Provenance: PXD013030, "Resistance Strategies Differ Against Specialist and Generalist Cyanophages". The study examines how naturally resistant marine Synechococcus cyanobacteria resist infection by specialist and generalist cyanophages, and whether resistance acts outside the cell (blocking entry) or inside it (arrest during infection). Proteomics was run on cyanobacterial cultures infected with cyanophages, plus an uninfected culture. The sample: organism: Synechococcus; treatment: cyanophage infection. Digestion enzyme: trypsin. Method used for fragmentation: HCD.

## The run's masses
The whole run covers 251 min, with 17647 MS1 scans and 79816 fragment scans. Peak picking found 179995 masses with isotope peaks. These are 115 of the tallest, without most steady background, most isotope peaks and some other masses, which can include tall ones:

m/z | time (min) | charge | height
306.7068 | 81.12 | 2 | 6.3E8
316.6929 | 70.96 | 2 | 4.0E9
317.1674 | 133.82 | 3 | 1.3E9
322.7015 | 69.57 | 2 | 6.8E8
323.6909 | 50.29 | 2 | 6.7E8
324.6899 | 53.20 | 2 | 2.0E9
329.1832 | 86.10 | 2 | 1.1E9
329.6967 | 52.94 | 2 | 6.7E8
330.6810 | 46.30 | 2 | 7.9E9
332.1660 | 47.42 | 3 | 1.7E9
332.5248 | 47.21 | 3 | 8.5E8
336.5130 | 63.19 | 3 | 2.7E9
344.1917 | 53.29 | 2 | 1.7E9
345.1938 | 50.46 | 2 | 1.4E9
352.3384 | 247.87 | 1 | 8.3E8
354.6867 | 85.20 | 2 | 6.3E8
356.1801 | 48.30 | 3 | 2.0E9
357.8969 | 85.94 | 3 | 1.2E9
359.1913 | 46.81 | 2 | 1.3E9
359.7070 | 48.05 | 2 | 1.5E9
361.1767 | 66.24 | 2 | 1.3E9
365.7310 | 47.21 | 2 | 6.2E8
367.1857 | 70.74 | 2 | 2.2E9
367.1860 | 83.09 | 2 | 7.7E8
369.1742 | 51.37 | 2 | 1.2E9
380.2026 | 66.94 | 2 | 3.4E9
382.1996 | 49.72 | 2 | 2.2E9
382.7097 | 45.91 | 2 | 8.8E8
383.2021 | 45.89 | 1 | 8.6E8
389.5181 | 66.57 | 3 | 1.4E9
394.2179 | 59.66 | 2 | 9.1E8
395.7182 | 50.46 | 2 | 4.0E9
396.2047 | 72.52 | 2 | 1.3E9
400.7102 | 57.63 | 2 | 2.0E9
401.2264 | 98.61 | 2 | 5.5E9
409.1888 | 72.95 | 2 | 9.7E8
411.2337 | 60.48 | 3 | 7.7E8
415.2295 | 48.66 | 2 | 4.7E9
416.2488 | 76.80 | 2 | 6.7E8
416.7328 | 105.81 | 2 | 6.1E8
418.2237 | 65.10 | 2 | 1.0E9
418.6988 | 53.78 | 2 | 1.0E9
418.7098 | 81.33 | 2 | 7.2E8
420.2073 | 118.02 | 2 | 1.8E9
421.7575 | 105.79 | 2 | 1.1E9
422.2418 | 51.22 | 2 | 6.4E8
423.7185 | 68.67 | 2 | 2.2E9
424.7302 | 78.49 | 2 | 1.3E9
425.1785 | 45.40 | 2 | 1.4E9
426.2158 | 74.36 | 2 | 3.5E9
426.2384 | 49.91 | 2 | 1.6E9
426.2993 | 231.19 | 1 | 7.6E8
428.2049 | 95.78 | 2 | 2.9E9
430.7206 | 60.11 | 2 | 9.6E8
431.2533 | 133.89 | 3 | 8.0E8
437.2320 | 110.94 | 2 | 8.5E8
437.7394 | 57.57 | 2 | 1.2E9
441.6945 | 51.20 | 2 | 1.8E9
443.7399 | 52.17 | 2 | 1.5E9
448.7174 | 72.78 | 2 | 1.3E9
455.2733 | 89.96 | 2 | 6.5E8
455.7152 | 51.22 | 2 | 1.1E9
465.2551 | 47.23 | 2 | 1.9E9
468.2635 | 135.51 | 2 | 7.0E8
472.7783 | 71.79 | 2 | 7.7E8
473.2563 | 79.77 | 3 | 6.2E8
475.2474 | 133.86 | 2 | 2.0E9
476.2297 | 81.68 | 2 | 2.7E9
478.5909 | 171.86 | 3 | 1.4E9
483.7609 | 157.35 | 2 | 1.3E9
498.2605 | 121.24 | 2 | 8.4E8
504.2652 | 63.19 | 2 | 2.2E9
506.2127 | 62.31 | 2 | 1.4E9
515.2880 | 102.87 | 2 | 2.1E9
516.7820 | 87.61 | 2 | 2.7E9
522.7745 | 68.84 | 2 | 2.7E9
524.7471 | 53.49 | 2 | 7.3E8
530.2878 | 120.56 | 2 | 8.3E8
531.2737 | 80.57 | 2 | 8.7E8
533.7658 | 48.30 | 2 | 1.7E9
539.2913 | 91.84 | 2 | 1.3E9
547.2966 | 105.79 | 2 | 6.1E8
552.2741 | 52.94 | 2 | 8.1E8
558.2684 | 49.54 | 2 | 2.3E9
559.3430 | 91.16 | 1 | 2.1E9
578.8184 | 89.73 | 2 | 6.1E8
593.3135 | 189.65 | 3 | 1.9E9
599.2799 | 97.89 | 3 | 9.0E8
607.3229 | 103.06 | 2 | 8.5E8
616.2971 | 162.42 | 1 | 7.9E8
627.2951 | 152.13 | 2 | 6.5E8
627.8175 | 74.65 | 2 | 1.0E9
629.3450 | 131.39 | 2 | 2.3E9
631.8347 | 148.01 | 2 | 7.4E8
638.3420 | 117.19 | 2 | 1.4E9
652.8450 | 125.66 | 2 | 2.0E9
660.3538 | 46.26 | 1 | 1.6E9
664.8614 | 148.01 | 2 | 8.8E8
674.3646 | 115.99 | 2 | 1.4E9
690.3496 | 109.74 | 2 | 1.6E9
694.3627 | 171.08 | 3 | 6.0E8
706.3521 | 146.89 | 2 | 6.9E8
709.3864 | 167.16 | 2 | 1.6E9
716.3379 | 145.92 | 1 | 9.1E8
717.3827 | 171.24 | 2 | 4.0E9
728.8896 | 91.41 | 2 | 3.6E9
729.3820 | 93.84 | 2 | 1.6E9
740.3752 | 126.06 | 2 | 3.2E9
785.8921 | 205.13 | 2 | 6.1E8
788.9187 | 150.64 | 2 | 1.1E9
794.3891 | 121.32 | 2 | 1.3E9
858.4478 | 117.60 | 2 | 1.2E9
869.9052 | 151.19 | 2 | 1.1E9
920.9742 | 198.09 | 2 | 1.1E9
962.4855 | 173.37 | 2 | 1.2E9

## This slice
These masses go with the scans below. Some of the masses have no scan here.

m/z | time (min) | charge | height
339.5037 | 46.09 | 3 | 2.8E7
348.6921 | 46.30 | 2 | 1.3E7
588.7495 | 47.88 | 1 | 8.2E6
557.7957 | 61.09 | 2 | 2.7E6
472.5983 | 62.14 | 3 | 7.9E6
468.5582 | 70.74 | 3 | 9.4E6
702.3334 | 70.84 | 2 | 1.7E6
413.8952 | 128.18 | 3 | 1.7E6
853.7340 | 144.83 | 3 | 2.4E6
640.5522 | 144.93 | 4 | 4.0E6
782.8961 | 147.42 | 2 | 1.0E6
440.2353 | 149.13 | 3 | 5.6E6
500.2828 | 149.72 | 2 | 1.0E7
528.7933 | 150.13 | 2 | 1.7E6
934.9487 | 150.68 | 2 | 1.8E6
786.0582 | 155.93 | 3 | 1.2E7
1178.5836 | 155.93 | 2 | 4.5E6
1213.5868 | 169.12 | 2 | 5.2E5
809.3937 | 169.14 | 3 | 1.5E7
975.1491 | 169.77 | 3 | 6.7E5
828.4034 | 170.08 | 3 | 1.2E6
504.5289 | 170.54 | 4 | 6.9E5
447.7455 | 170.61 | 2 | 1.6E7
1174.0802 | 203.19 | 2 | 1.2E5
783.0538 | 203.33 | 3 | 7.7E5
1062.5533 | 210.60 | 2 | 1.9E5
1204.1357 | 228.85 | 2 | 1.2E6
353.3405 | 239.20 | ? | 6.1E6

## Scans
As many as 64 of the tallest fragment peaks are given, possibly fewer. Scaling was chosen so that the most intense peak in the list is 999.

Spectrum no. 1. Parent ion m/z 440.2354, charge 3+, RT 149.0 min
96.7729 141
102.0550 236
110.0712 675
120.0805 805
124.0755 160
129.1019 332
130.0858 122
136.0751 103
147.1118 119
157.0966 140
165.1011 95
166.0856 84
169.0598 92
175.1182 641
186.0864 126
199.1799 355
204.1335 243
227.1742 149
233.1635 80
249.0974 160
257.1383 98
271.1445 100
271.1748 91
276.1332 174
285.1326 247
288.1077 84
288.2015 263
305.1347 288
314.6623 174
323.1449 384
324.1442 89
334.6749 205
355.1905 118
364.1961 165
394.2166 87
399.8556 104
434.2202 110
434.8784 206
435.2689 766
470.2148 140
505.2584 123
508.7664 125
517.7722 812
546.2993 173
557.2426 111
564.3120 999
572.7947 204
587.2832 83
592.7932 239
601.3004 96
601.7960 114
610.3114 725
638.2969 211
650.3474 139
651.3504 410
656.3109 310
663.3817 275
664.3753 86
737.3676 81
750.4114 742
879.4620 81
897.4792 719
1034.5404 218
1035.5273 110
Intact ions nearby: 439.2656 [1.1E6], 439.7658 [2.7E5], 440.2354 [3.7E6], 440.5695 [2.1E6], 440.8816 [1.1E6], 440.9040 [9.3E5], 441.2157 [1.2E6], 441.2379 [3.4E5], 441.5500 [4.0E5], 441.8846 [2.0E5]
Peptide matches: {"VGQHFSVEFIR": 0.99}
Identified fragments:
175.12 → y1
288.20 → y2
435.27 → y3
564.31 → y4
663.38 → y5
750.41 → y6
897.48 → y7
1034.54 → y8
517.77 → y8^2+
610.31 → y10^2+
157.10 → b2
656.31 → b6
572.79 → b10^2+
271.17 → y2-NH3
546.30 → y4-H2O
879.46 → y7-H2O
508.77 → y8-H2O^2+
601.80 → y10-NH3^2+
638.30 → b6-H2O
737.37 → b7-H2O
129.10 → a2
186.09 → internal GQ
257.14 → internal HF-CO
285.13 → internal HF
323.14 → internal GQH
470.21 → internal GQHF
102.06 → immonium E
110.07 → immonium H
120.08 → immonium F

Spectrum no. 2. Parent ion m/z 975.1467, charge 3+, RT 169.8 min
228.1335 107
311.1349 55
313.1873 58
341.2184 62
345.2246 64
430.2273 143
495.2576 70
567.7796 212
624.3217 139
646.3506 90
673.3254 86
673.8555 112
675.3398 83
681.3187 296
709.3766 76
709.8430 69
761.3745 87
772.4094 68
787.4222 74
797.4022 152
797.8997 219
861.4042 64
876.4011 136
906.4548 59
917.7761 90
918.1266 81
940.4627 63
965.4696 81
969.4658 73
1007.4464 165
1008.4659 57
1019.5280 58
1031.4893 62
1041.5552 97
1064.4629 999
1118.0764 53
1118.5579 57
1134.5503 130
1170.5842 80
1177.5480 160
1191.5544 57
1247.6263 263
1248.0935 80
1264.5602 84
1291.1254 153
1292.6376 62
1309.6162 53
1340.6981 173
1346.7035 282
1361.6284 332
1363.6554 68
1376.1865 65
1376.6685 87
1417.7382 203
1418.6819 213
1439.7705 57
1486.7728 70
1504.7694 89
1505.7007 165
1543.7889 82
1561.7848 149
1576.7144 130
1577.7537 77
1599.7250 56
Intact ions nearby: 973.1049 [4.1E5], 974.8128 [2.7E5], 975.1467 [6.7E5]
Peptide matches: {"LAQAQAADHLDLVASGPSIGMDDEATAVR via the M+1 peak": 0.99}
Identified fragments:
345.22 → y3
646.35 → y6
761.37 → y7
876.40 → y8
1007.45 → y9
1064.46 → y10
1177.55 → y11
1264.56 → y12
1361.63 → y13
681.32 → y13^2+
1418.68 → y14
709.84 → y14^2+
1505.70 → y15
1576.71 → y16
313.19 → b3
906.45 → b9
1019.53 → b10
1134.55 → b11
567.78 → b11^2+
1247.63 → b12
624.32 → b12^2+
1346.70 → b13
673.86 → b13^2+
1417.74 → b14
709.38 → b14^2+
1504.77 → b15
1561.78 → b16
495.26 → b5-NH3
1486.77 → b15-H2O
1543.79 → b16-H2O
772.41 → b16-H2O^2+

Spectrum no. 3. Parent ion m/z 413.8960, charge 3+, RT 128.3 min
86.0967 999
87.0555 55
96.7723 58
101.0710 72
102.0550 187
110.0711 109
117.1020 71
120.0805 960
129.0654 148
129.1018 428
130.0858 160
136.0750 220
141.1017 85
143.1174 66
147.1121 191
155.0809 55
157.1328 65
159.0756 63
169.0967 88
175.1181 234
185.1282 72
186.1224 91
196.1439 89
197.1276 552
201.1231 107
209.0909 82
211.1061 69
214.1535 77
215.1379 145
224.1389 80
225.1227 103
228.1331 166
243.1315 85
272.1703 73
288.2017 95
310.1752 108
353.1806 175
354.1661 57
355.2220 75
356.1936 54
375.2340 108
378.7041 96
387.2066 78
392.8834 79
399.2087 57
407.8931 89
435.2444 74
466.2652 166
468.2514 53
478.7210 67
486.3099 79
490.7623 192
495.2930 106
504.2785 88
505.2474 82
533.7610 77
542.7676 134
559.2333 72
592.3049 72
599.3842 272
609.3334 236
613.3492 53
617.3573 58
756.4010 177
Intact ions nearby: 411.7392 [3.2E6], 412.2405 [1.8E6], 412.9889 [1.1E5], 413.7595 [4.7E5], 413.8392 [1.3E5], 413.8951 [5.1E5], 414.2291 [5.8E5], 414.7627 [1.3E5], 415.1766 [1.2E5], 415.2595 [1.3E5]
Peptide matches: {"QIELFNK(+57.02)YK": 0.90}
Identified fragments:
147.11 → y1
310.18 → y2
495.29 → y3
609.33 → y4
756.40 → y5
378.70 → y5^2+
435.24 → y6^2+
129.10 → y1-H2O
130.09 → y1-NH3
592.30 → y4-NH3
490.76 → y7-H2O^2+
224.14 → b2-H2O
225.12 → b2-NH3
353.18 → b3-H2O
354.17 → b3-NH3
466.27 → b4-H2O
101.07 → a1
214.15 → a2
407.89 → p-H2O^3+
215.14 → internal IE-CO
243.13 → internal IE
86.10 → immonium L/I
87.06 → immonium N
102.06 → immonium E
120.08 → immonium F
136.08 → immonium Y

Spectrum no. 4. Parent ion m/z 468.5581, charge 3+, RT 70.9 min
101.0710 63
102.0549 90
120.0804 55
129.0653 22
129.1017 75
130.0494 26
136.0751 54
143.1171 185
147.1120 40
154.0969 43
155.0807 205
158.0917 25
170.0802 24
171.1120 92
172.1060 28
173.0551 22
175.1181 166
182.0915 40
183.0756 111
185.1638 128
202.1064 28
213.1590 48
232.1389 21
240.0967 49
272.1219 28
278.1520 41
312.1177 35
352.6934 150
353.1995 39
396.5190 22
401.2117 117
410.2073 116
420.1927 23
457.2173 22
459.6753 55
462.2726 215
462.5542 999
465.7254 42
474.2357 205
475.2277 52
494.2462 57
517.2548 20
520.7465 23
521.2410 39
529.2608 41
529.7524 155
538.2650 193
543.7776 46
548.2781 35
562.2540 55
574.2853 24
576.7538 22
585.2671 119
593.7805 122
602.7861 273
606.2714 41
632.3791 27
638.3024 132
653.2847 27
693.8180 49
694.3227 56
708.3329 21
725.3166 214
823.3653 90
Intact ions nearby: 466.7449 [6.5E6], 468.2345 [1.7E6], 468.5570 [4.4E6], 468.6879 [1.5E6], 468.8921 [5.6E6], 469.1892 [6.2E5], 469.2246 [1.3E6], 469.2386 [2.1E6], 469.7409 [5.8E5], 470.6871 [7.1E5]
Peptide matches: {"QAEQQDRFPER": 0.99}
Identified fragments:
175.12 → y1
401.21 → y3
548.28 → y4
352.69 → y5^2+
410.21 → y6^2+
474.24 → y7^2+
538.27 → y8^2+
602.79 → y9^2+
638.30 → y10^2+
158.09 → y1-NH3
465.73 → y7-NH3^2+
529.26 → y8-H2O^2+
529.75 → y8-NH3^2+
593.78 → y9-H2O^2+
182.09 → b2-H2O
183.08 → b2-NH3
312.12 → b3-NH3
606.27 → b10-H2O^2+
101.07 → a1
172.11 → a2
462.55 → p-H2O^3+
102.05 → immonium E
120.08 → immonium F

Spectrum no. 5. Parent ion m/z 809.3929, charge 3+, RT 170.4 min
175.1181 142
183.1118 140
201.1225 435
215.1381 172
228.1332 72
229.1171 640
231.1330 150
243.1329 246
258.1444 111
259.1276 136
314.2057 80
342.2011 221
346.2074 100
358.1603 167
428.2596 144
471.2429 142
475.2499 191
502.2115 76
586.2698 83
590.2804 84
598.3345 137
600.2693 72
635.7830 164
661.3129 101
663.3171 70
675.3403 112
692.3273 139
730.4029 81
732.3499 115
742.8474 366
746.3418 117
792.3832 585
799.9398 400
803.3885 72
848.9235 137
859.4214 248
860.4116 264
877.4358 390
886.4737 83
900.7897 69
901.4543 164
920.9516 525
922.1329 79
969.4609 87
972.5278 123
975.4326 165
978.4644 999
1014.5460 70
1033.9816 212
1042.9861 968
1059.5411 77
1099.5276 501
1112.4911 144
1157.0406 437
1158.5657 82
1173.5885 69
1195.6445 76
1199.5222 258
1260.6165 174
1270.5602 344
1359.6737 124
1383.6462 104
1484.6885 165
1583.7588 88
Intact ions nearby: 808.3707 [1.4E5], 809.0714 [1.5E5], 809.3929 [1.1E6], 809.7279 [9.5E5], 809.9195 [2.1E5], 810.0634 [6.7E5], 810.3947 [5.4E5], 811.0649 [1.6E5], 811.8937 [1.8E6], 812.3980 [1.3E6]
Peptide matches: {"IDIEDSGIVTIASHDGAAADEAQK": 0.99}
Identified fragments:
346.21 → y3
475.25 → y4
590.28 → y5
661.31 → y6
732.35 → y7
803.39 → y8
860.41 → y9
975.43 → y10
1112.49 → y11
1199.52 → y12
600.27 → y12^2+
1270.56 → y13
635.78 → y13^2+
1383.65 → y14
692.33 → y14^2+
1484.69 → y15
742.85 → y15^2+
1583.76 → y16
792.38 → y16^2+
848.92 → y17^2+
877.44 → y18^2+
920.95 → y19^2+
978.46 → y20^2+
1042.99 → y21^2+
1099.53 → y22^2+
1157.04 → y23^2+
229.12 → b2
342.20 → b3
471.24 → b4
586.27 → b5
258.14 → y2-NH3
969.46 → y20-H2O^2+
1033.98 → y21-H2O^2+
201.12 → a2
314.21 → a3
215.14 → internal TI
243.13 → internal IE
358.16 → internal DIE

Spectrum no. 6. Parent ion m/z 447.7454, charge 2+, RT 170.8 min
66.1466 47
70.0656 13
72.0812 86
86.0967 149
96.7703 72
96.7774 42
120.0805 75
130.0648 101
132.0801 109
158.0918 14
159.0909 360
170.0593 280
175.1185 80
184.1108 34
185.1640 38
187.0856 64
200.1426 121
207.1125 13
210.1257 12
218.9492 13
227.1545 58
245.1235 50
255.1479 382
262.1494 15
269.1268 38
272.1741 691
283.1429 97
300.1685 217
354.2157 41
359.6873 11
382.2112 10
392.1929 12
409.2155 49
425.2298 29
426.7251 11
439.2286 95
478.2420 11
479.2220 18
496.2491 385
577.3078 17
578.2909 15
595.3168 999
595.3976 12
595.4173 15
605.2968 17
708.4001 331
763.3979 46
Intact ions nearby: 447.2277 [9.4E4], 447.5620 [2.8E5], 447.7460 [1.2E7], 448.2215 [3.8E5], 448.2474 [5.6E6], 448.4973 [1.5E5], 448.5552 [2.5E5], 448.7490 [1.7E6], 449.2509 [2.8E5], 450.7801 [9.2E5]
Peptide matches: {"WLVSFSR": 0.99}
Identified fragments:
175.12 → y1
262.15 → y2
409.22 → y3
496.25 → y4
595.32 → y5
708.40 → y6
300.17 → b2
158.09 → y1-NH3
245.12 → y2-NH3
392.19 → y3-NH3
478.24 → y4-H2O
479.22 → y4-NH3
577.31 → y5-H2O
578.29 → y5-NH3
272.17 → a2
439.23 → p-NH3^2+
72.08 → immonium V
86.10 → immonium L/I
120.08 → immonium F
159.09 → immonium W

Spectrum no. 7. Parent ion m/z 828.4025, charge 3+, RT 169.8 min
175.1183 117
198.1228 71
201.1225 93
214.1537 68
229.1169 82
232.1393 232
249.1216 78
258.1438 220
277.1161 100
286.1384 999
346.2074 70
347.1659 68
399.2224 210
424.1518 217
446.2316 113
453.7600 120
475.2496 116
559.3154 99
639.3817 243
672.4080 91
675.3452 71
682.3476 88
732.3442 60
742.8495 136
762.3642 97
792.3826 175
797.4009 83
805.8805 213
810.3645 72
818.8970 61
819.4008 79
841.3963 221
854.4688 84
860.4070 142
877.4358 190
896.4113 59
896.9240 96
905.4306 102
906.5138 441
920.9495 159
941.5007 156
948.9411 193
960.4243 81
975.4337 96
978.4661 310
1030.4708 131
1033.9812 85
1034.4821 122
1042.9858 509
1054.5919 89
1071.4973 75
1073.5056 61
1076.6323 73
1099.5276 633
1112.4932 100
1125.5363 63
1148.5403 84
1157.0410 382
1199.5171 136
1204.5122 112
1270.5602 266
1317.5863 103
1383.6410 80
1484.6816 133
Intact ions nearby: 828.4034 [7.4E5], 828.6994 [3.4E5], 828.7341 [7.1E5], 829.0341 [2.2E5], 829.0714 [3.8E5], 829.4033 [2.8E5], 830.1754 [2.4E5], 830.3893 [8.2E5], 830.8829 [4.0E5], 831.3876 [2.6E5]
Compared with scan 5, the neutral mass is about 57.03 Da heavier. Recurring here: that scan's y15^2+, y16^2+, y18^2+, y19^2+, y20^2+, y21^2+, y22^2+ and y23^2+. Shifted by that mass: scan 5's b2 to 286.14, b3 to 399.22.
Peptide matches: {"(+57.02)-IDIEDSGIVTIASHDGAAADEAQK": 0.75, "ID(+57.02)IEDSGIVTIASHDGAAADEAQK": 0.05, "none of these": 0.20}
The doubt is over which residue is modified.
Identified fragments (best match):
346.21 → y3
475.25 → y4
732.34 → y7
860.41 → y9
975.43 → y10
1112.49 → y11
1199.52 → y12
1270.56 → y13
1383.64 → y14
1484.68 → y15
742.85 → y15^2+
792.38 → y16^2+
877.44 → y18^2+
920.95 → y19^2+
978.47 → y20^2+
1042.99 → y21^2+
1099.53 → y22^2+
1157.04 → y23^2+
286.14 → b2
399.22 → b3
1033.98 → y21-H2O^2+
1034.48 → y21-NH3^2+
258.14 → a2
201.12 → internal VT
229.12 → internal DI

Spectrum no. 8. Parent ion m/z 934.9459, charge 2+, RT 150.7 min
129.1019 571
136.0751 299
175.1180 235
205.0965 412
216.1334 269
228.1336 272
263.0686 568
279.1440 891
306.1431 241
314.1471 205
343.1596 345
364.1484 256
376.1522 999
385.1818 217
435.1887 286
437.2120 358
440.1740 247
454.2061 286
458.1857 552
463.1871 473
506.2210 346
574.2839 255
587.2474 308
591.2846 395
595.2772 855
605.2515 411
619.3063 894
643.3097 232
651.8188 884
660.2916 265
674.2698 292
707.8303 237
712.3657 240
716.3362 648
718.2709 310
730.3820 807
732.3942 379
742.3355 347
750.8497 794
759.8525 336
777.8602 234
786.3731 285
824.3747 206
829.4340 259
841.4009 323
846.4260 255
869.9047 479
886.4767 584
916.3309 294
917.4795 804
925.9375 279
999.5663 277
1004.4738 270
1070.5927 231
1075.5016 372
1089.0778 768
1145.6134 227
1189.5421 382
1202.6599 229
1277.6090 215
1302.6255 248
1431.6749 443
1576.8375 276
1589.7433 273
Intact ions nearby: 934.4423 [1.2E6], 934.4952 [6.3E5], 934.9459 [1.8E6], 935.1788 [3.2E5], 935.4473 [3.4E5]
Peptide matches: {"M(+15.99)DLSKPSTQANLESAFGG": 0.90}
Identified fragments:
263.07 → b2
376.15 → b3
463.19 → b4
591.28 → b5
1004.47 → b9
1075.50 → b10
1189.54 → b11
595.28 → b11^2+
1302.63 → b12
651.82 → b12^2+
1431.67 → b13
716.34 → b13^2+
759.85 → b14^2+
1589.74 → b15
643.31 → b12-NH3^2+
707.83 → b13-NH3^2+
750.85 → b14-H2O^2+
786.37 → b15-H2O^2+
435.19 → a4
925.94 → p-H2O^2+
306.14 → internal SAF
314.15 → internal QAN

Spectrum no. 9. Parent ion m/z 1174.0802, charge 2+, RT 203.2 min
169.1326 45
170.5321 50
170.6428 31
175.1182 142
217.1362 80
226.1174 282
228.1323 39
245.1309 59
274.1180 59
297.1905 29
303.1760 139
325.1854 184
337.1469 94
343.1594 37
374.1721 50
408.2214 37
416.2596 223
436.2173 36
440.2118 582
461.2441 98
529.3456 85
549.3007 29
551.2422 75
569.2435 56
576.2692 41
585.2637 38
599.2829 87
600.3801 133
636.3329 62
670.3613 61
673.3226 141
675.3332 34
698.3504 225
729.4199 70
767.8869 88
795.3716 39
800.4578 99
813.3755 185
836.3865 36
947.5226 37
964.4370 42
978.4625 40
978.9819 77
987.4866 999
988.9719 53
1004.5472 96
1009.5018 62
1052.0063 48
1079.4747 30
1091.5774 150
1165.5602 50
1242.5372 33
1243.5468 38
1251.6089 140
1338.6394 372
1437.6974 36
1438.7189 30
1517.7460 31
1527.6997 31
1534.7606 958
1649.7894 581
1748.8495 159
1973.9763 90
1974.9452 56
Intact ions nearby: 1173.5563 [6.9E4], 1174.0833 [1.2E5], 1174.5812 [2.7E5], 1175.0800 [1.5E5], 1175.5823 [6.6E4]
Peptide matches: {"LMEPQVDPVSC(+57.02)SGFAEAIIQR": 0.90}
Identified fragments:
175.12 → y1
303.18 → y2
416.26 → y3
529.35 → y4
600.38 → y5
729.42 → y6
800.46 → y7
947.52 → y8
1004.55 → y9
1091.58 → y10
1251.61 → y11
1338.64 → y12
1437.70 → y13
1534.76 → y14
767.89 → y14^2+
1649.79 → y15
1748.85 → y16
1973.98 → y18
987.49 → y18^2+
1052.01 → y19^2+
245.13 → b2
374.17 → b3
599.28 → b5
698.35 → b6
813.38 → b7
1009.50 → b9
1517.75 → y14-NH3
978.98 → y18-NH3^2+
795.37 → b7-H2O
217.14 → a2
1165.56 → p-NH3^2+
226.12 → internal PQ
228.13 → internal QV
325.19 → internal PQV
343.16 → internal QVD
440.21 → internal PQVD
636.33 → internal PQVDPV

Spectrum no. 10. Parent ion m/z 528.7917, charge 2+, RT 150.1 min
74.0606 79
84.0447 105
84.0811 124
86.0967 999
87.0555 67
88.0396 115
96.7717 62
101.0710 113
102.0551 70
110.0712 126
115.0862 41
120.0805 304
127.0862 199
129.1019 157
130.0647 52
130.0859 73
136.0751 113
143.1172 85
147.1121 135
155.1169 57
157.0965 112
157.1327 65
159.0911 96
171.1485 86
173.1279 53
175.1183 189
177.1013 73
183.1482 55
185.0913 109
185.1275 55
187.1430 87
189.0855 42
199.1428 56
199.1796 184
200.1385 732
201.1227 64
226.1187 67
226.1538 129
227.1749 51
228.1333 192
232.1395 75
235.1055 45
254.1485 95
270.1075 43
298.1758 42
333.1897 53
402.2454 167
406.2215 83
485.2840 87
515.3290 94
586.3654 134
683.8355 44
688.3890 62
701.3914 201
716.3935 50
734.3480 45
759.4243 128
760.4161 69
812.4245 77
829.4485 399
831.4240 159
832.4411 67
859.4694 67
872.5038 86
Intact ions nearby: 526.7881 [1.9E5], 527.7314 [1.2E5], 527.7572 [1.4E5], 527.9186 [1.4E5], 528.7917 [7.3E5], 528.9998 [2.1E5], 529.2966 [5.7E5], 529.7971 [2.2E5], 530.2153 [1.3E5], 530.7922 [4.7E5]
Peptide matches: {"(+57.02)-GLQDALGLGR": 0.65, "none of these": 0.35}
Identified fragments:
175.12 → y1
232.14 → y2
402.25 → y4
515.33 → y5
586.37 → y6
701.39 → y7
829.45 → y8
228.13 → b2
812.42 → y8-NH3
406.22 → y8-H2O^2+
87.06 → a1
200.14 → a2
157.13 → internal AL-CO
185.13 → internal AL
84.04 → immonium Q-NH3
86.10 → immonium L/I
88.04 → immonium D
101.07 → immonium Q

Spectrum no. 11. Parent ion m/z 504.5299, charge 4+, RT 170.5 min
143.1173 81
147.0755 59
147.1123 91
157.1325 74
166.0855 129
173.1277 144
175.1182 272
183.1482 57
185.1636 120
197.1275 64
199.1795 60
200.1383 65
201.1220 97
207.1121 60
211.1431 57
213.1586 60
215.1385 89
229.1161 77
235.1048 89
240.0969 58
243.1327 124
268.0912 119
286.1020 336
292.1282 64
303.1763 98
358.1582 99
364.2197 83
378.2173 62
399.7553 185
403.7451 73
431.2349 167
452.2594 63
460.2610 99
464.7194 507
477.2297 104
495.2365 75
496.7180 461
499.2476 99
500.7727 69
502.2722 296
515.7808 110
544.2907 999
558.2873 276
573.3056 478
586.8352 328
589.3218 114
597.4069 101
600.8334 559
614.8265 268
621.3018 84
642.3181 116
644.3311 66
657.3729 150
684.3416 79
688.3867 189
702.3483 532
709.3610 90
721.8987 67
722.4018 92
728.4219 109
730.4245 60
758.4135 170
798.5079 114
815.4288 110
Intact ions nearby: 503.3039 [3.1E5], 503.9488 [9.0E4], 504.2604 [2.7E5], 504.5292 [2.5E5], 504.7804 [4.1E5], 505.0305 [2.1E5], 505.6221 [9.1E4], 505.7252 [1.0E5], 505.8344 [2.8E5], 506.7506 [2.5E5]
Peptide matches: {"PGRPHPLFQGLIEAAQQR": 0.99}
Identified fragments:
175.12 → y1
303.18 → y2
431.23 → y3
502.27 → y4
573.31 → y5
702.35 → y6
815.43 → y7
378.22 → b7^2+
515.78 → b9^2+
544.29 → b10^2+
600.83 → b11^2+
657.37 → b12^2+
721.90 → b13^2+
684.34 → y6-H2O
722.40 → b13^2+ 13C

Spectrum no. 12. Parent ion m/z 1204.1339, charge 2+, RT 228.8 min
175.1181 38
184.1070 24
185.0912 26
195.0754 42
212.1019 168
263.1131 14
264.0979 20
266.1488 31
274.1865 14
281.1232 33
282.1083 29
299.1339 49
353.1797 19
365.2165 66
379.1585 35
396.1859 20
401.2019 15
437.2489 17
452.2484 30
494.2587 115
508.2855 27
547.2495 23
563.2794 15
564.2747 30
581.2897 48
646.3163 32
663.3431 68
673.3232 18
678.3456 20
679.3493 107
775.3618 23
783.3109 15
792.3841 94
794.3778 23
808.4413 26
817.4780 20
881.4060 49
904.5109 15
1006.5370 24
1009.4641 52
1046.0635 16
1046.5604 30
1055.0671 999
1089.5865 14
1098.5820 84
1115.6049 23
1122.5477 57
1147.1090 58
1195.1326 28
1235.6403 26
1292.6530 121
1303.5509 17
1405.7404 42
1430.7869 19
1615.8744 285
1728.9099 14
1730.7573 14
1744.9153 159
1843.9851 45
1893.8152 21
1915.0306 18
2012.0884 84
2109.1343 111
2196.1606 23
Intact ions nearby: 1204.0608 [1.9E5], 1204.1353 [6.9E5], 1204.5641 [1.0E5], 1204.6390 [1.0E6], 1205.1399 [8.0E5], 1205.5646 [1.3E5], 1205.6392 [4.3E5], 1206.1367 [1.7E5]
Peptide matches: {"NPSPPAVEPLLGLLQSDGNAYVR": 0.99}
Identified fragments:
175.12 → y1
274.19 → y2
437.25 → y3
508.29 → y4
679.35 → y6
794.38 → y7
881.41 → y8
1009.46 → y9
1122.55 → y10
1235.64 → y11
1292.65 → y12
1405.74 → y13
1615.87 → y15
808.44 → y15^2+
1744.92 → y16
1843.99 → y17
1915.03 → y18
2012.09 → y19
1006.54 → y19^2+
2109.13 → y20
1055.07 → y20^2+
2196.16 → y21
1098.58 → y21^2+
1147.11 → y22^2+
212.10 → b2
299.13 → b3
396.19 → b4
564.27 → b6
663.34 → b7
792.38 → b8
1115.60 → b11
1728.91 → b17
1046.06 → y20-H2O^2+
1046.56 → y20-NH3^2+
1089.59 → y21-H2O^2+
195.08 → b2-NH3
281.12 → b3-H2O
282.11 → b3-NH3
379.16 → b4-NH3
547.25 → b6-NH3
646.32 → b7-NH3
775.36 → b8-NH3
184.11 → a2
1195.13 → p-H2O^2+
185.09 → internal PS
266.15 → internal PPA
353.18 → internal SPPA
365.22 → internal PPAV
494.26 → internal PPAVE

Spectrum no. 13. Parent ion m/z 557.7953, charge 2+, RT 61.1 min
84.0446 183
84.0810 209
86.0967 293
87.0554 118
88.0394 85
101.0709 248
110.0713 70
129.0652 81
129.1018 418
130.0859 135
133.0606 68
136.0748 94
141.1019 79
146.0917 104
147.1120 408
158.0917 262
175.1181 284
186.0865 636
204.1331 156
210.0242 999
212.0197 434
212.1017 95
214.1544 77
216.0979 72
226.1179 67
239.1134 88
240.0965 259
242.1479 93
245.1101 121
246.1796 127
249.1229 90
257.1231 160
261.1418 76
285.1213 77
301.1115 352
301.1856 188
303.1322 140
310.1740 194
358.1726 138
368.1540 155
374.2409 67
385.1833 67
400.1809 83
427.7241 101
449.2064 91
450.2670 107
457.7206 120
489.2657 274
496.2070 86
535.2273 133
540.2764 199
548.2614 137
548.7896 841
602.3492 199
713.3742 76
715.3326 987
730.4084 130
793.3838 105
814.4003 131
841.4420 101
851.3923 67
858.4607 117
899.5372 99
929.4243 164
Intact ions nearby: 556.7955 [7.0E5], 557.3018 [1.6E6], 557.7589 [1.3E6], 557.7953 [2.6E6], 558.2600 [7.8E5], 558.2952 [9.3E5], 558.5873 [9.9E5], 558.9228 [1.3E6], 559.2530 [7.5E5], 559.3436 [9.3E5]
Peptide matches: {"QQQQIDQVK": 0.99}
Identified fragments:
147.11 → y1
246.18 → y2
374.24 → y3
489.27 → y4
602.35 → y5
730.41 → y6
858.46 → y7
257.12 → b2
385.18 → b3
129.10 → y1-H2O
130.09 → y1-NH3
713.37 → y6-NH3
841.44 → y7-NH3
239.11 → b2-H2O
240.10 → b2-NH3
368.15 → b3-NH3
496.21 → b4-NH3
851.39 → b7-H2O
101.07 → a1
548.79 → p-H2O^2+
84.04 → immonium Q-NH3
84.08 → immonium K-NH3
86.10 → immonium L/I
88.04 → immonium D

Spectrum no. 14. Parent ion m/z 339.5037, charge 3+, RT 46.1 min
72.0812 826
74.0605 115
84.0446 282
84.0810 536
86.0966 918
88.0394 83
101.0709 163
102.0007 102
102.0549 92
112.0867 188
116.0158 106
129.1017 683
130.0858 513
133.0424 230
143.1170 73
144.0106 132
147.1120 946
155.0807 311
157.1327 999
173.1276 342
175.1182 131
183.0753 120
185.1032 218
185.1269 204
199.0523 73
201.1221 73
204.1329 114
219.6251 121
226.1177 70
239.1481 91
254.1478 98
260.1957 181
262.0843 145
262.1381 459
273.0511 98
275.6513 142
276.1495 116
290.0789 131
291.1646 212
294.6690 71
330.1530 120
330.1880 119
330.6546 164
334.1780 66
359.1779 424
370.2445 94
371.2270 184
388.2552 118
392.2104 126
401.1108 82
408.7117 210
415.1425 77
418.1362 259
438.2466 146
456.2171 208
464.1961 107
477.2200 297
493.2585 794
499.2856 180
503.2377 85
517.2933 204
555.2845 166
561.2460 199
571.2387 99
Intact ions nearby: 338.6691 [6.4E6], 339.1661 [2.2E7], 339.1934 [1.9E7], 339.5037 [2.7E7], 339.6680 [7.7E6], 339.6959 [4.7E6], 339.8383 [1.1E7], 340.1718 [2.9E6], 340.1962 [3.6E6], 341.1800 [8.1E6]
Peptide matches: {"EAVRPSDDK": 0.99}
Identified fragments:
147.11 → y1
74.06 → y1^2+
262.14 → y2
464.20 → y4
561.25 → y5
359.18 → y6^2+
408.71 → y7^2+
129.10 → y1-H2O
130.09 → y1-NH3
183.08 → b2-H2O
438.25 → b4-H2O
219.63 → b4-H2O^2+
102.05 → a1
415.14 → internal PSDD
456.22 → internal RPSD
72.08 → immonium V
84.04 → immonium E-H2O
84.08 → immonium K-NH3
88.04 → immonium D
112.09 → immonium R-NH3

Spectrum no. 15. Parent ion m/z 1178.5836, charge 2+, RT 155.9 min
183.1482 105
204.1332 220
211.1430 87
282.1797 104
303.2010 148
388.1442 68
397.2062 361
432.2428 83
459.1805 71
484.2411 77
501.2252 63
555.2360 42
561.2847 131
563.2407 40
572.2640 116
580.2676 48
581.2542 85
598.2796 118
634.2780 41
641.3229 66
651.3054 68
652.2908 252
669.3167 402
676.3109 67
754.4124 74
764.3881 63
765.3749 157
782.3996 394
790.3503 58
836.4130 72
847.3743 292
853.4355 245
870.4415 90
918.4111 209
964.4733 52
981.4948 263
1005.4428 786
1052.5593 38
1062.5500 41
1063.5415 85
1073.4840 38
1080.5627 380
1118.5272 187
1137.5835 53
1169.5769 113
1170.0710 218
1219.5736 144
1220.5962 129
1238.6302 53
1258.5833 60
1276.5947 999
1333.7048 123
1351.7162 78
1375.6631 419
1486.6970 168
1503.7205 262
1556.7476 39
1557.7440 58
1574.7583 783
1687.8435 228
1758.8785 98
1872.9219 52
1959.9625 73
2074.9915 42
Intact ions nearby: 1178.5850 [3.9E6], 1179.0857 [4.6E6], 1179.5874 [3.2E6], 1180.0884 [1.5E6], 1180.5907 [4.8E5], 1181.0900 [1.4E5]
Peptide matches: {"PIADSNAIAQVGTISAGNDEEVGK": 0.99}
Identified fragments:
204.13 → y2
303.20 → y3
432.24 → y4
561.28 → y5
676.31 → y6
790.35 → y7
847.37 → y8
918.41 → y9
1005.44 → y10
1118.53 → y11
1219.57 → y12
1276.59 → y13
1375.66 → y14
1503.72 → y15
1574.76 → y16
1687.84 → y17
1758.88 → y18
1872.92 → y19
1959.96 → y20
2074.99 → y21
211.14 → b2
282.18 → b3
397.21 → b4
484.24 → b5
598.28 → b6
669.32 → b7
782.40 → b8
853.44 → b9
981.49 → b10
1080.56 → b11
1137.58 → b12
1238.63 → b13
1351.72 → b14
1258.58 → y13-H2O
1486.70 → y15-NH3
1556.75 → y16-H2O
1557.74 → y16-NH3
580.27 → b6-H2O
581.25 → b6-NH3
651.31 → b7-H2O
652.29 → b7-NH3
764.39 → b8-H2O
765.37 → b8-NH3
836.41 → b9-NH3
964.47 → b10-NH3
1062.55 → b11-H2O
1063.54 → b11-NH3
1333.70 → b14-H2O
183.15 → a2
641.32 → a7
1169.58 → p-H2O^2+
1170.07 → p-NH3^2+
388.14 → internal ADSN

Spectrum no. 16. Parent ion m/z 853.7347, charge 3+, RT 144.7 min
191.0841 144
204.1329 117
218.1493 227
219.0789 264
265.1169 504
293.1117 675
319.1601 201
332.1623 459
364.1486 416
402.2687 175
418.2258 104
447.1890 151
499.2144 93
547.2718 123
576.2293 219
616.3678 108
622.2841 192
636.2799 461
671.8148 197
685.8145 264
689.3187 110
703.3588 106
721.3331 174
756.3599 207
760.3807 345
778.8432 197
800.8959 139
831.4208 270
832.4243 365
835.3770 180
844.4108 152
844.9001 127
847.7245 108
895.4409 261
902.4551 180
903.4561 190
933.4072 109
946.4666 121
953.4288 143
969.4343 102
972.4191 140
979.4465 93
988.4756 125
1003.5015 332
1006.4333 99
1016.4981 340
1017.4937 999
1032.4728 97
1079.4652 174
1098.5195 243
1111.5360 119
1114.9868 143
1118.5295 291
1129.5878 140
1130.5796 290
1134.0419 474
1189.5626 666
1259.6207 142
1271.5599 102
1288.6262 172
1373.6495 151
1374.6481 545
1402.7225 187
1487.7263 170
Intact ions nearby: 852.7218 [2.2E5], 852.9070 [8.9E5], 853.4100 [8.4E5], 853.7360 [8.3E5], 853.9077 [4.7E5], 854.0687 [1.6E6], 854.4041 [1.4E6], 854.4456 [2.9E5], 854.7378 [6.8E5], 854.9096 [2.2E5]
Peptide matches: {"YEAYGWHVQHVADGNTDVDAIAK": 0.99}
Identified fragments:
218.15 → y2
402.27 → y4
616.37 → y6
1003.50 → y10
1118.53 → y11
1189.56 → y12
1288.63 → y13
895.44 → y17^2+
988.48 → y18^2+
1098.52 → y20^2+
1134.04 → y21^2+
756.36 → y21^3+
293.11 → b2
364.15 → b3
1006.43 → b8
1271.56 → b10
636.28 → b10^2+
685.81 → b11^2+
721.33 → b12^2+
778.84 → b13^2+
972.42 → b17^2+
1079.47 → b19^2+
1114.99 → b20^2+
265.12 → a2
847.72 → p-H2O^3+
Likely interfering peptide: M(+15.99)AIDEINAAGGVEVDGK (2+, m/z 852.91): y2 204.13, b2 219.08, y3 319.16, b3 332.16, y4 418.23, b4 447.19, y5 547.27, b5 576.23, b6 689.32, y7 703.36, y8 760.38, y9 831.42, y10 902.46, y11 1016.50, y14 1373.65

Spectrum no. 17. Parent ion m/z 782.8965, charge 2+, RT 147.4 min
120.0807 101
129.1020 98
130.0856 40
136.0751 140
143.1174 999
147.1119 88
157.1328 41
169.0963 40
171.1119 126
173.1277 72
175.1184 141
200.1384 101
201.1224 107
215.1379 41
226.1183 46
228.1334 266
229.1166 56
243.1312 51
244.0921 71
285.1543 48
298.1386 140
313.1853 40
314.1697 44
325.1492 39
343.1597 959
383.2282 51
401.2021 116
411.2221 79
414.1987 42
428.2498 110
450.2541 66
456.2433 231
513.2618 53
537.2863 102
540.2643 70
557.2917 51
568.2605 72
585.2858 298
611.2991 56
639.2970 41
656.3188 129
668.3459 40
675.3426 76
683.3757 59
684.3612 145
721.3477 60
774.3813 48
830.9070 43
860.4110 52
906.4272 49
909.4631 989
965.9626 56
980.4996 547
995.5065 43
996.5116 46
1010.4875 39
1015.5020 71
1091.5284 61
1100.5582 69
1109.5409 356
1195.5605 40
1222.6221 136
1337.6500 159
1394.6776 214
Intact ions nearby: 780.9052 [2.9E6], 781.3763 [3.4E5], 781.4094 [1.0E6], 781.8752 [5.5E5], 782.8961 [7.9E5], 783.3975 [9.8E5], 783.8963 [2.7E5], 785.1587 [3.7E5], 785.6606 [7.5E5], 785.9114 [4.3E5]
Peptide matches: {"(+57.02)-LGDLEAPQFSTTTK": 0.75, "none of these": 0.25}
Identified fragments:
147.11 → y1
450.25 → y4
537.29 → y5
909.46 → y8
980.50 → y9
1109.54 → y10
1222.62 → y11
1337.65 → y12
1394.68 → y13
171.11 → b1
228.13 → b2
343.16 → b3
456.24 → b4
585.29 → b5
656.32 → b6
129.10 → y1-H2O
130.09 → y1-NH3
1091.53 → y10-H2O
325.15 → b3-H2O
1010.49 → b9-H2O
143.12 → a1
200.14 → a2
428.25 → a4
557.29 → a5
774.38 → p-NH3^2+
169.10 → internal AP
201.12 → internal DL-CO
215.14 → internal LE-CO
226.12 → internal PQ
229.12 → internal DL
243.13 → internal LE
298.14 → internal EAP
314.17 → internal LEA
411.22 → internal LEAP
120.08 → immonium F

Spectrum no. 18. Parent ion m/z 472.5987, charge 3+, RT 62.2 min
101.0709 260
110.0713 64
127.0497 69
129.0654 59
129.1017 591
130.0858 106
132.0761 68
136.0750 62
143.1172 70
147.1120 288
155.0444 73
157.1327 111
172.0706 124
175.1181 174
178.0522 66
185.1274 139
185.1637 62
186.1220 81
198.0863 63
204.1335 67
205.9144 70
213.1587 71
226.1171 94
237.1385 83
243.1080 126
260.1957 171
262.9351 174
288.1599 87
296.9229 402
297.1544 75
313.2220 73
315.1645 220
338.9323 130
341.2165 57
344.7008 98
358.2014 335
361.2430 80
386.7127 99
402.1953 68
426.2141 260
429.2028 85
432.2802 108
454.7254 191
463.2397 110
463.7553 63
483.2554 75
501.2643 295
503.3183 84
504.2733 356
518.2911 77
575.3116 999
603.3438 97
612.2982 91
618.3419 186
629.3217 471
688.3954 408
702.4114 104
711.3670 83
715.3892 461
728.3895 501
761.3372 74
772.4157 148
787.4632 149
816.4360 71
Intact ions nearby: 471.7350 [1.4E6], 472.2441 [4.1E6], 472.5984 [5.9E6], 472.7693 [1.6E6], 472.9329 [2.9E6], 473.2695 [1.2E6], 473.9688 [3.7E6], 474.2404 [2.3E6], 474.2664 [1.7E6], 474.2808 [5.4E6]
Peptide matches: {"KGDTVQVIAGK(+57.02)DK": 0.55, "KGDTVQVIAGKD(+57.02)K": 0.15, "none of these": 0.30}
The doubt is over which residue is modified.
Identified fragments (best match):
147.11 → y1
504.27 → y4
575.31 → y5
288.16 → y5^2+
688.40 → y6
344.70 → y6^2+
787.46 → y7
186.12 → b2
402.20 → b4
501.26 → b5
629.32 → b6
315.16 → b6^2+
728.39 → b7
129.10 → y1-H2O
130.09 → y1-NH3
483.26 → b5-H2O
612.30 → b6-NH3
711.37 → b7-NH3
129.07 → internal AG
157.13 → internal IA-CO
185.13 → internal IA
185.16 → internal VI-CO
213.16 → internal VI
341.22 → internal QVI
101.07 → immonium Q

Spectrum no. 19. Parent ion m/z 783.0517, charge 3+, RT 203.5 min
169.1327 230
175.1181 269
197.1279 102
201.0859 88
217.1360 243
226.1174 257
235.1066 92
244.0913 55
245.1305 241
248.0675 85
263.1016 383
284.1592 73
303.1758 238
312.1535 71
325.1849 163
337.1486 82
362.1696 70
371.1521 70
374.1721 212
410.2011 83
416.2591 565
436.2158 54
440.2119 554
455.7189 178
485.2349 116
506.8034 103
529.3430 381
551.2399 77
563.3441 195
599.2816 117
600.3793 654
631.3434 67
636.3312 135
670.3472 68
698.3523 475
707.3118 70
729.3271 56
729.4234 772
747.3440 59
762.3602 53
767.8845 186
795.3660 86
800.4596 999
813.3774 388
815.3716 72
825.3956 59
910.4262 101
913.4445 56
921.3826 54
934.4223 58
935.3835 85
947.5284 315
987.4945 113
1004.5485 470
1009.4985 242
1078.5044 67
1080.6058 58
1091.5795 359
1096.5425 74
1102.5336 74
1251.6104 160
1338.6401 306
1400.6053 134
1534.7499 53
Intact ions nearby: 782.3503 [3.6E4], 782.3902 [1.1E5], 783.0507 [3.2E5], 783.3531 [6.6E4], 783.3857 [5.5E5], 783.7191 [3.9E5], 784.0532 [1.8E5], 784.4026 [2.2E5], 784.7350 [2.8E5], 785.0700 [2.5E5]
The same neutral mass as scan 9, at another charge and at about the same time. The peaks in common include that scan's y8, y9, y10, y11, y12, y14, y14^2+ and y18^2+.
Peptide matches: {"LMEPQVDPVSC(+57.02)SGFAEAIIQR": 0.99}
Identified fragments:
175.12 → y1
303.18 → y2
416.26 → y3
529.34 → y4
600.38 → y5
729.42 → y6
800.46 → y7
947.53 → y8
1004.55 → y9
1091.58 → y10
1251.61 → y11
1338.64 → y12
1534.75 → y14
767.88 → y14^2+
825.40 → y15^2+
987.49 → y18^2+
245.13 → b2
374.17 → b3
599.28 → b5
698.35 → b6
813.38 → b7
910.43 → b8
1009.50 → b9
1400.61 → b13
795.37 → b7-H2O
217.14 → a2
169.13 → internal PV-CO
197.13 → internal PV
201.09 → internal AE
226.12 → internal PQ
248.07 → internal SC(+57.02)
284.16 → internal PVS
312.15 → internal VDP
325.18 → internal PQV
440.21 → internal PQVD
636.33 → internal PQVDPV

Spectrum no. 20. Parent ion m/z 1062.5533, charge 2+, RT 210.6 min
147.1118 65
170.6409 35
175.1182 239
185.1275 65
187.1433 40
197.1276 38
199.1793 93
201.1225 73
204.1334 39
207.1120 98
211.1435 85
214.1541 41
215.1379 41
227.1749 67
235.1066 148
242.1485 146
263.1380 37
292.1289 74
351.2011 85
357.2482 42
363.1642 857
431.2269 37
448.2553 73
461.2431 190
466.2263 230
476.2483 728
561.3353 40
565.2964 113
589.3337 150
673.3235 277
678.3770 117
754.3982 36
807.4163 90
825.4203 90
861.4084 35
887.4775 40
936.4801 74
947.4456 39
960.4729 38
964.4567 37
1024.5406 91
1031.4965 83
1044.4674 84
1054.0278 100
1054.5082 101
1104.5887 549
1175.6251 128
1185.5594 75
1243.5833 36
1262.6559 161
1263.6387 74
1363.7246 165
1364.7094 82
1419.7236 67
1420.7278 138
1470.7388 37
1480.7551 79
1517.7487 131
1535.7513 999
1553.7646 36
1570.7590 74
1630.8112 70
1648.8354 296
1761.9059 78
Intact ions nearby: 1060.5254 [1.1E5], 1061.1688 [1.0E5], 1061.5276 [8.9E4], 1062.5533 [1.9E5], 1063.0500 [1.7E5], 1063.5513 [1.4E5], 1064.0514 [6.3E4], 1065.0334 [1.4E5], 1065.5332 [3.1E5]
Peptide matches: {"AYQLIN(+0.98)GTSAPSIELVDFGK": 0.90}
Identified fragments:
147.11 → y1
204.13 → y2
351.20 → y3
466.23 → y4
565.30 → y5
678.38 → y6
807.42 → y7
1104.59 → y10
1175.63 → y11
1262.66 → y12
1420.73 → y14
1535.75 → y15
1648.84 → y16
1761.91 → y17
235.11 → b2
363.16 → b3
476.25 → b4
589.33 → b5
1517.75 → y15-H2O
1630.81 → y16-H2O
936.48 → y18-H2O^2+
207.11 → a2
448.26 → a4
561.34 → a5
1054.03 → p-NH3^2+
199.18 → internal LI-CO
201.12 → internal SI
214.15 → internal QL-CO
227.17 → internal LI
242.15 → internal QL
292.13 → internal YQ

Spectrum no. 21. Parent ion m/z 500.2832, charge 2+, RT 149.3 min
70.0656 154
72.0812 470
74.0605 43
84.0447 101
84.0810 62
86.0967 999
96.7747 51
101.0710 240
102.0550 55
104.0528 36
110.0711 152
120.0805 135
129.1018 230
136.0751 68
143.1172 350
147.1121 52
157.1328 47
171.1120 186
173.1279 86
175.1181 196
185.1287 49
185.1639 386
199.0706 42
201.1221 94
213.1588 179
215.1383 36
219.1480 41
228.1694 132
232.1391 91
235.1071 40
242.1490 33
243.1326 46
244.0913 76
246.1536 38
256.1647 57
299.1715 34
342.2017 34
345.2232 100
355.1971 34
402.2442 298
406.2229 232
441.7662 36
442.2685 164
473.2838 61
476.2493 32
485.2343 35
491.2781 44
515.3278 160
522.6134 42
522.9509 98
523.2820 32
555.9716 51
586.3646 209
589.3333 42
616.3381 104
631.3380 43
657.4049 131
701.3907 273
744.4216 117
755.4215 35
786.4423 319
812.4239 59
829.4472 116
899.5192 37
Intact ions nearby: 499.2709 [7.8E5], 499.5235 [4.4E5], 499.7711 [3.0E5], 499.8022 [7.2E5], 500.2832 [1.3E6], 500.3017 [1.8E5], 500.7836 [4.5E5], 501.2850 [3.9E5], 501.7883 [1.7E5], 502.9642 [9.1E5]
Peptide matches: {"GLQDALGLGR": 0.99}
Identified fragments:
175.12 → y1
232.14 → y2
345.22 → y3
402.24 → y4
515.33 → y5
586.36 → y6
701.39 → y7
829.45 → y8
171.11 → b2
299.17 → b3
485.23 → b5
812.42 → y8-NH3
406.22 → y8-H2O^2+
143.12 → a2
491.28 → p-H2O^2+
157.13 → internal AL-CO
185.13 → internal AL
242.15 → internal LQ
244.09 → internal QD
84.04 → immonium Q-NH3
86.10 → immonium L/I
101.07 → immonium Q

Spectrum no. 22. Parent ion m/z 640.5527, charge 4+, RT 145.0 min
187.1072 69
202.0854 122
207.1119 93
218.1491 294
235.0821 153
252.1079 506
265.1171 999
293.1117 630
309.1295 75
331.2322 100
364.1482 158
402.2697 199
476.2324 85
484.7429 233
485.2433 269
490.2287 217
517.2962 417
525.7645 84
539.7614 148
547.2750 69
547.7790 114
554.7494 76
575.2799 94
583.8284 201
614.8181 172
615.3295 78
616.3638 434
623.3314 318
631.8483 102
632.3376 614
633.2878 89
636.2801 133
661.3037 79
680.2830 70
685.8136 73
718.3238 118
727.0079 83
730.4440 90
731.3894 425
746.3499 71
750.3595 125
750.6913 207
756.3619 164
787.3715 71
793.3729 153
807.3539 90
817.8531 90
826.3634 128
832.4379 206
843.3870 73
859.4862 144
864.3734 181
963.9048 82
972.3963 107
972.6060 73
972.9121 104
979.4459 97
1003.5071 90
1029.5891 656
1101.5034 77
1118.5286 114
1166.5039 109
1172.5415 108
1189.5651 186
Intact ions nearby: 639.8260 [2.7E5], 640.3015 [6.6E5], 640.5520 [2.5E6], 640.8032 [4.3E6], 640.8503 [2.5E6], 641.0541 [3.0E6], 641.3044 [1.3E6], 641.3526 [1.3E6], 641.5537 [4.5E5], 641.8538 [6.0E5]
The same neutral mass as scan 16, in a different charge state and at about the same time. The peaks in common include that scan's b11^2+, y2, y4, y6, y10, y11, y12 and y21^3+.
Peptide matches: {"YEAYGWHVQHVADGNTDVDAIAK": 0.99}
Identified fragments:
218.15 → y2
331.23 → y3
402.27 → y4
517.30 → y5
616.36 → y6
731.39 → y7
832.44 → y8
1003.51 → y10
1118.53 → y11
1189.57 → y12
756.36 → y21^3+
293.11 → b2
364.15 → b3
636.28 → b10^2+
685.81 → b11^2+
807.35 → b14^2+
864.37 → b15^2+
1101.50 → y11-NH3
1172.54 → y12-NH3
963.90 → b17-NH3^2+
265.12 → a2
Likely interfering peptide: NHGLELTVLER (2+, m/z 640.85): b2 252.11, b3 309.13, y6 730.44, y7 859.49, y9 1029.59

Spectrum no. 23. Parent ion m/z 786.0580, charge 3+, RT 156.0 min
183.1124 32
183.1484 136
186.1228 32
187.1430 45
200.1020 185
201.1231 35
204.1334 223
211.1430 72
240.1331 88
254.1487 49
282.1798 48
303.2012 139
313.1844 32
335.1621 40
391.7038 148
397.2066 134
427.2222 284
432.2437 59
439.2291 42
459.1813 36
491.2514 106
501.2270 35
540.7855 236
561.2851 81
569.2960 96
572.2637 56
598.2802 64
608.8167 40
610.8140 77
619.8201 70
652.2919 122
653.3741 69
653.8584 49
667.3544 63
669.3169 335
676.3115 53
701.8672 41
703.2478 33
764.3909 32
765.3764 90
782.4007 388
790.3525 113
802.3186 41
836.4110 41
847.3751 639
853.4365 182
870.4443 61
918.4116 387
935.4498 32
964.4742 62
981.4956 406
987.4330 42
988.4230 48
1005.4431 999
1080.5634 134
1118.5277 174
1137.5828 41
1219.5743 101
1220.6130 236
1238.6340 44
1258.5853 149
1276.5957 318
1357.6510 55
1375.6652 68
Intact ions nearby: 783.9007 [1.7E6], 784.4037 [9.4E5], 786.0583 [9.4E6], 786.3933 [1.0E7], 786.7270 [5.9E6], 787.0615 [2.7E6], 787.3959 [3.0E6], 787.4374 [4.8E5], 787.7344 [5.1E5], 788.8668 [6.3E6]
The same neutral mass as scan 15, in a different charge state and at about the same time. Shared peaks include that scan's y7, y8, y9, y10, y11, y12, y13 and y14.
Peptide matches: {"PIADSNAIAQVGTISAGNDEEVGK": 0.99}
Identified fragments:
204.13 → y2
303.20 → y3
432.24 → y4
561.29 → y5
676.31 → y6
790.35 → y7
847.38 → y8
918.41 → y9
1005.44 → y10
1118.53 → y11
1219.57 → y12
1276.60 → y13
1375.67 → y14
211.14 → b2
282.18 → b3
397.21 → b4
598.28 → b6
669.32 → b7
782.40 → b8
853.44 → b9
981.50 → b10
1080.56 → b11
1137.58 → b12
1238.63 → b13
186.12 → y2-H2O
987.43 → y10-H2O
988.42 → y10-NH3
1258.59 → y13-H2O
1357.65 → y14-H2O
652.29 → b7-NH3
764.39 → b8-H2O
765.38 → b8-NH3
836.41 → b9-NH3
964.47 → b10-NH3
1220.61 → b13-H2O
183.15 → a2
183.11 → internal IS-H2O
200.10 → internal AQ
201.12 → internal IS
313.18 → internal IAQ

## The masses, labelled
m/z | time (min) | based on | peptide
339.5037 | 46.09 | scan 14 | EAVRPSDDK
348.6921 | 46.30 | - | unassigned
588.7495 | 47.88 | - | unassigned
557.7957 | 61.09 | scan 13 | QQQQIDQVK
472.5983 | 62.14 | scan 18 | KGDTVQVIAGK(+57.02)DK (uncertain)
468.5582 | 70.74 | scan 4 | QAEQQDRFPER
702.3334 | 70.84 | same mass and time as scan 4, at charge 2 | QAEQQDRFPER
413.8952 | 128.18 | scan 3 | QIELFNK(+57.02)YK
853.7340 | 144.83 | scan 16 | YEAYGWHVQHVADGNTDVDAIAK
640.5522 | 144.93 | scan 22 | YEAYGWHVQHVADGNTDVDAIAK
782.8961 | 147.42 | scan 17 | (+57.02)-LGDLEAPQFSTTTK (uncertain)
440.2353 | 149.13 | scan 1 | VGQHFSVEFIR
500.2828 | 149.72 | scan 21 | GLQDALGLGR
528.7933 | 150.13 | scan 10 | (+57.02)-GLQDALGLGR (uncertain)
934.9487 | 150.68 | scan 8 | M(+15.99)DLSKPSTQANLESAFGG
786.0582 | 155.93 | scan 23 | PIADSNAIAQVGTISAGNDEEVGK
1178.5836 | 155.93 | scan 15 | PIADSNAIAQVGTISAGNDEEVGK
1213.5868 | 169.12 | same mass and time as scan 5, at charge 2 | IDIEDSGIVTIASHDGAAADEAQK
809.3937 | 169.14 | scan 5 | IDIEDSGIVTIASHDGAAADEAQK
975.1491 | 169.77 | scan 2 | LAQAQAADHLDLVASGPSIGMDDEATAVR via the M+1 peak
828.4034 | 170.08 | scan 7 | (+57.02)-IDIEDSGIVTIASHDGAAADEAQK (uncertain)
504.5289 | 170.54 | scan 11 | PGRPHPLFQGLIEAAQQR
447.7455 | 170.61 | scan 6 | WLVSFSR
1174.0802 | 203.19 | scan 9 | LMEPQVDPVSC(+57.02)SGFAEAIIQR
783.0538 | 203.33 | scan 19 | LMEPQVDPVSC(+57.02)SGFAEAIIQR
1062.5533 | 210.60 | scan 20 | AYQLIN(+0.98)GTSAPSIELVDFGK
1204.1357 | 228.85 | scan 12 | NPSPPAVEPLLGLLQSDGNAYVR
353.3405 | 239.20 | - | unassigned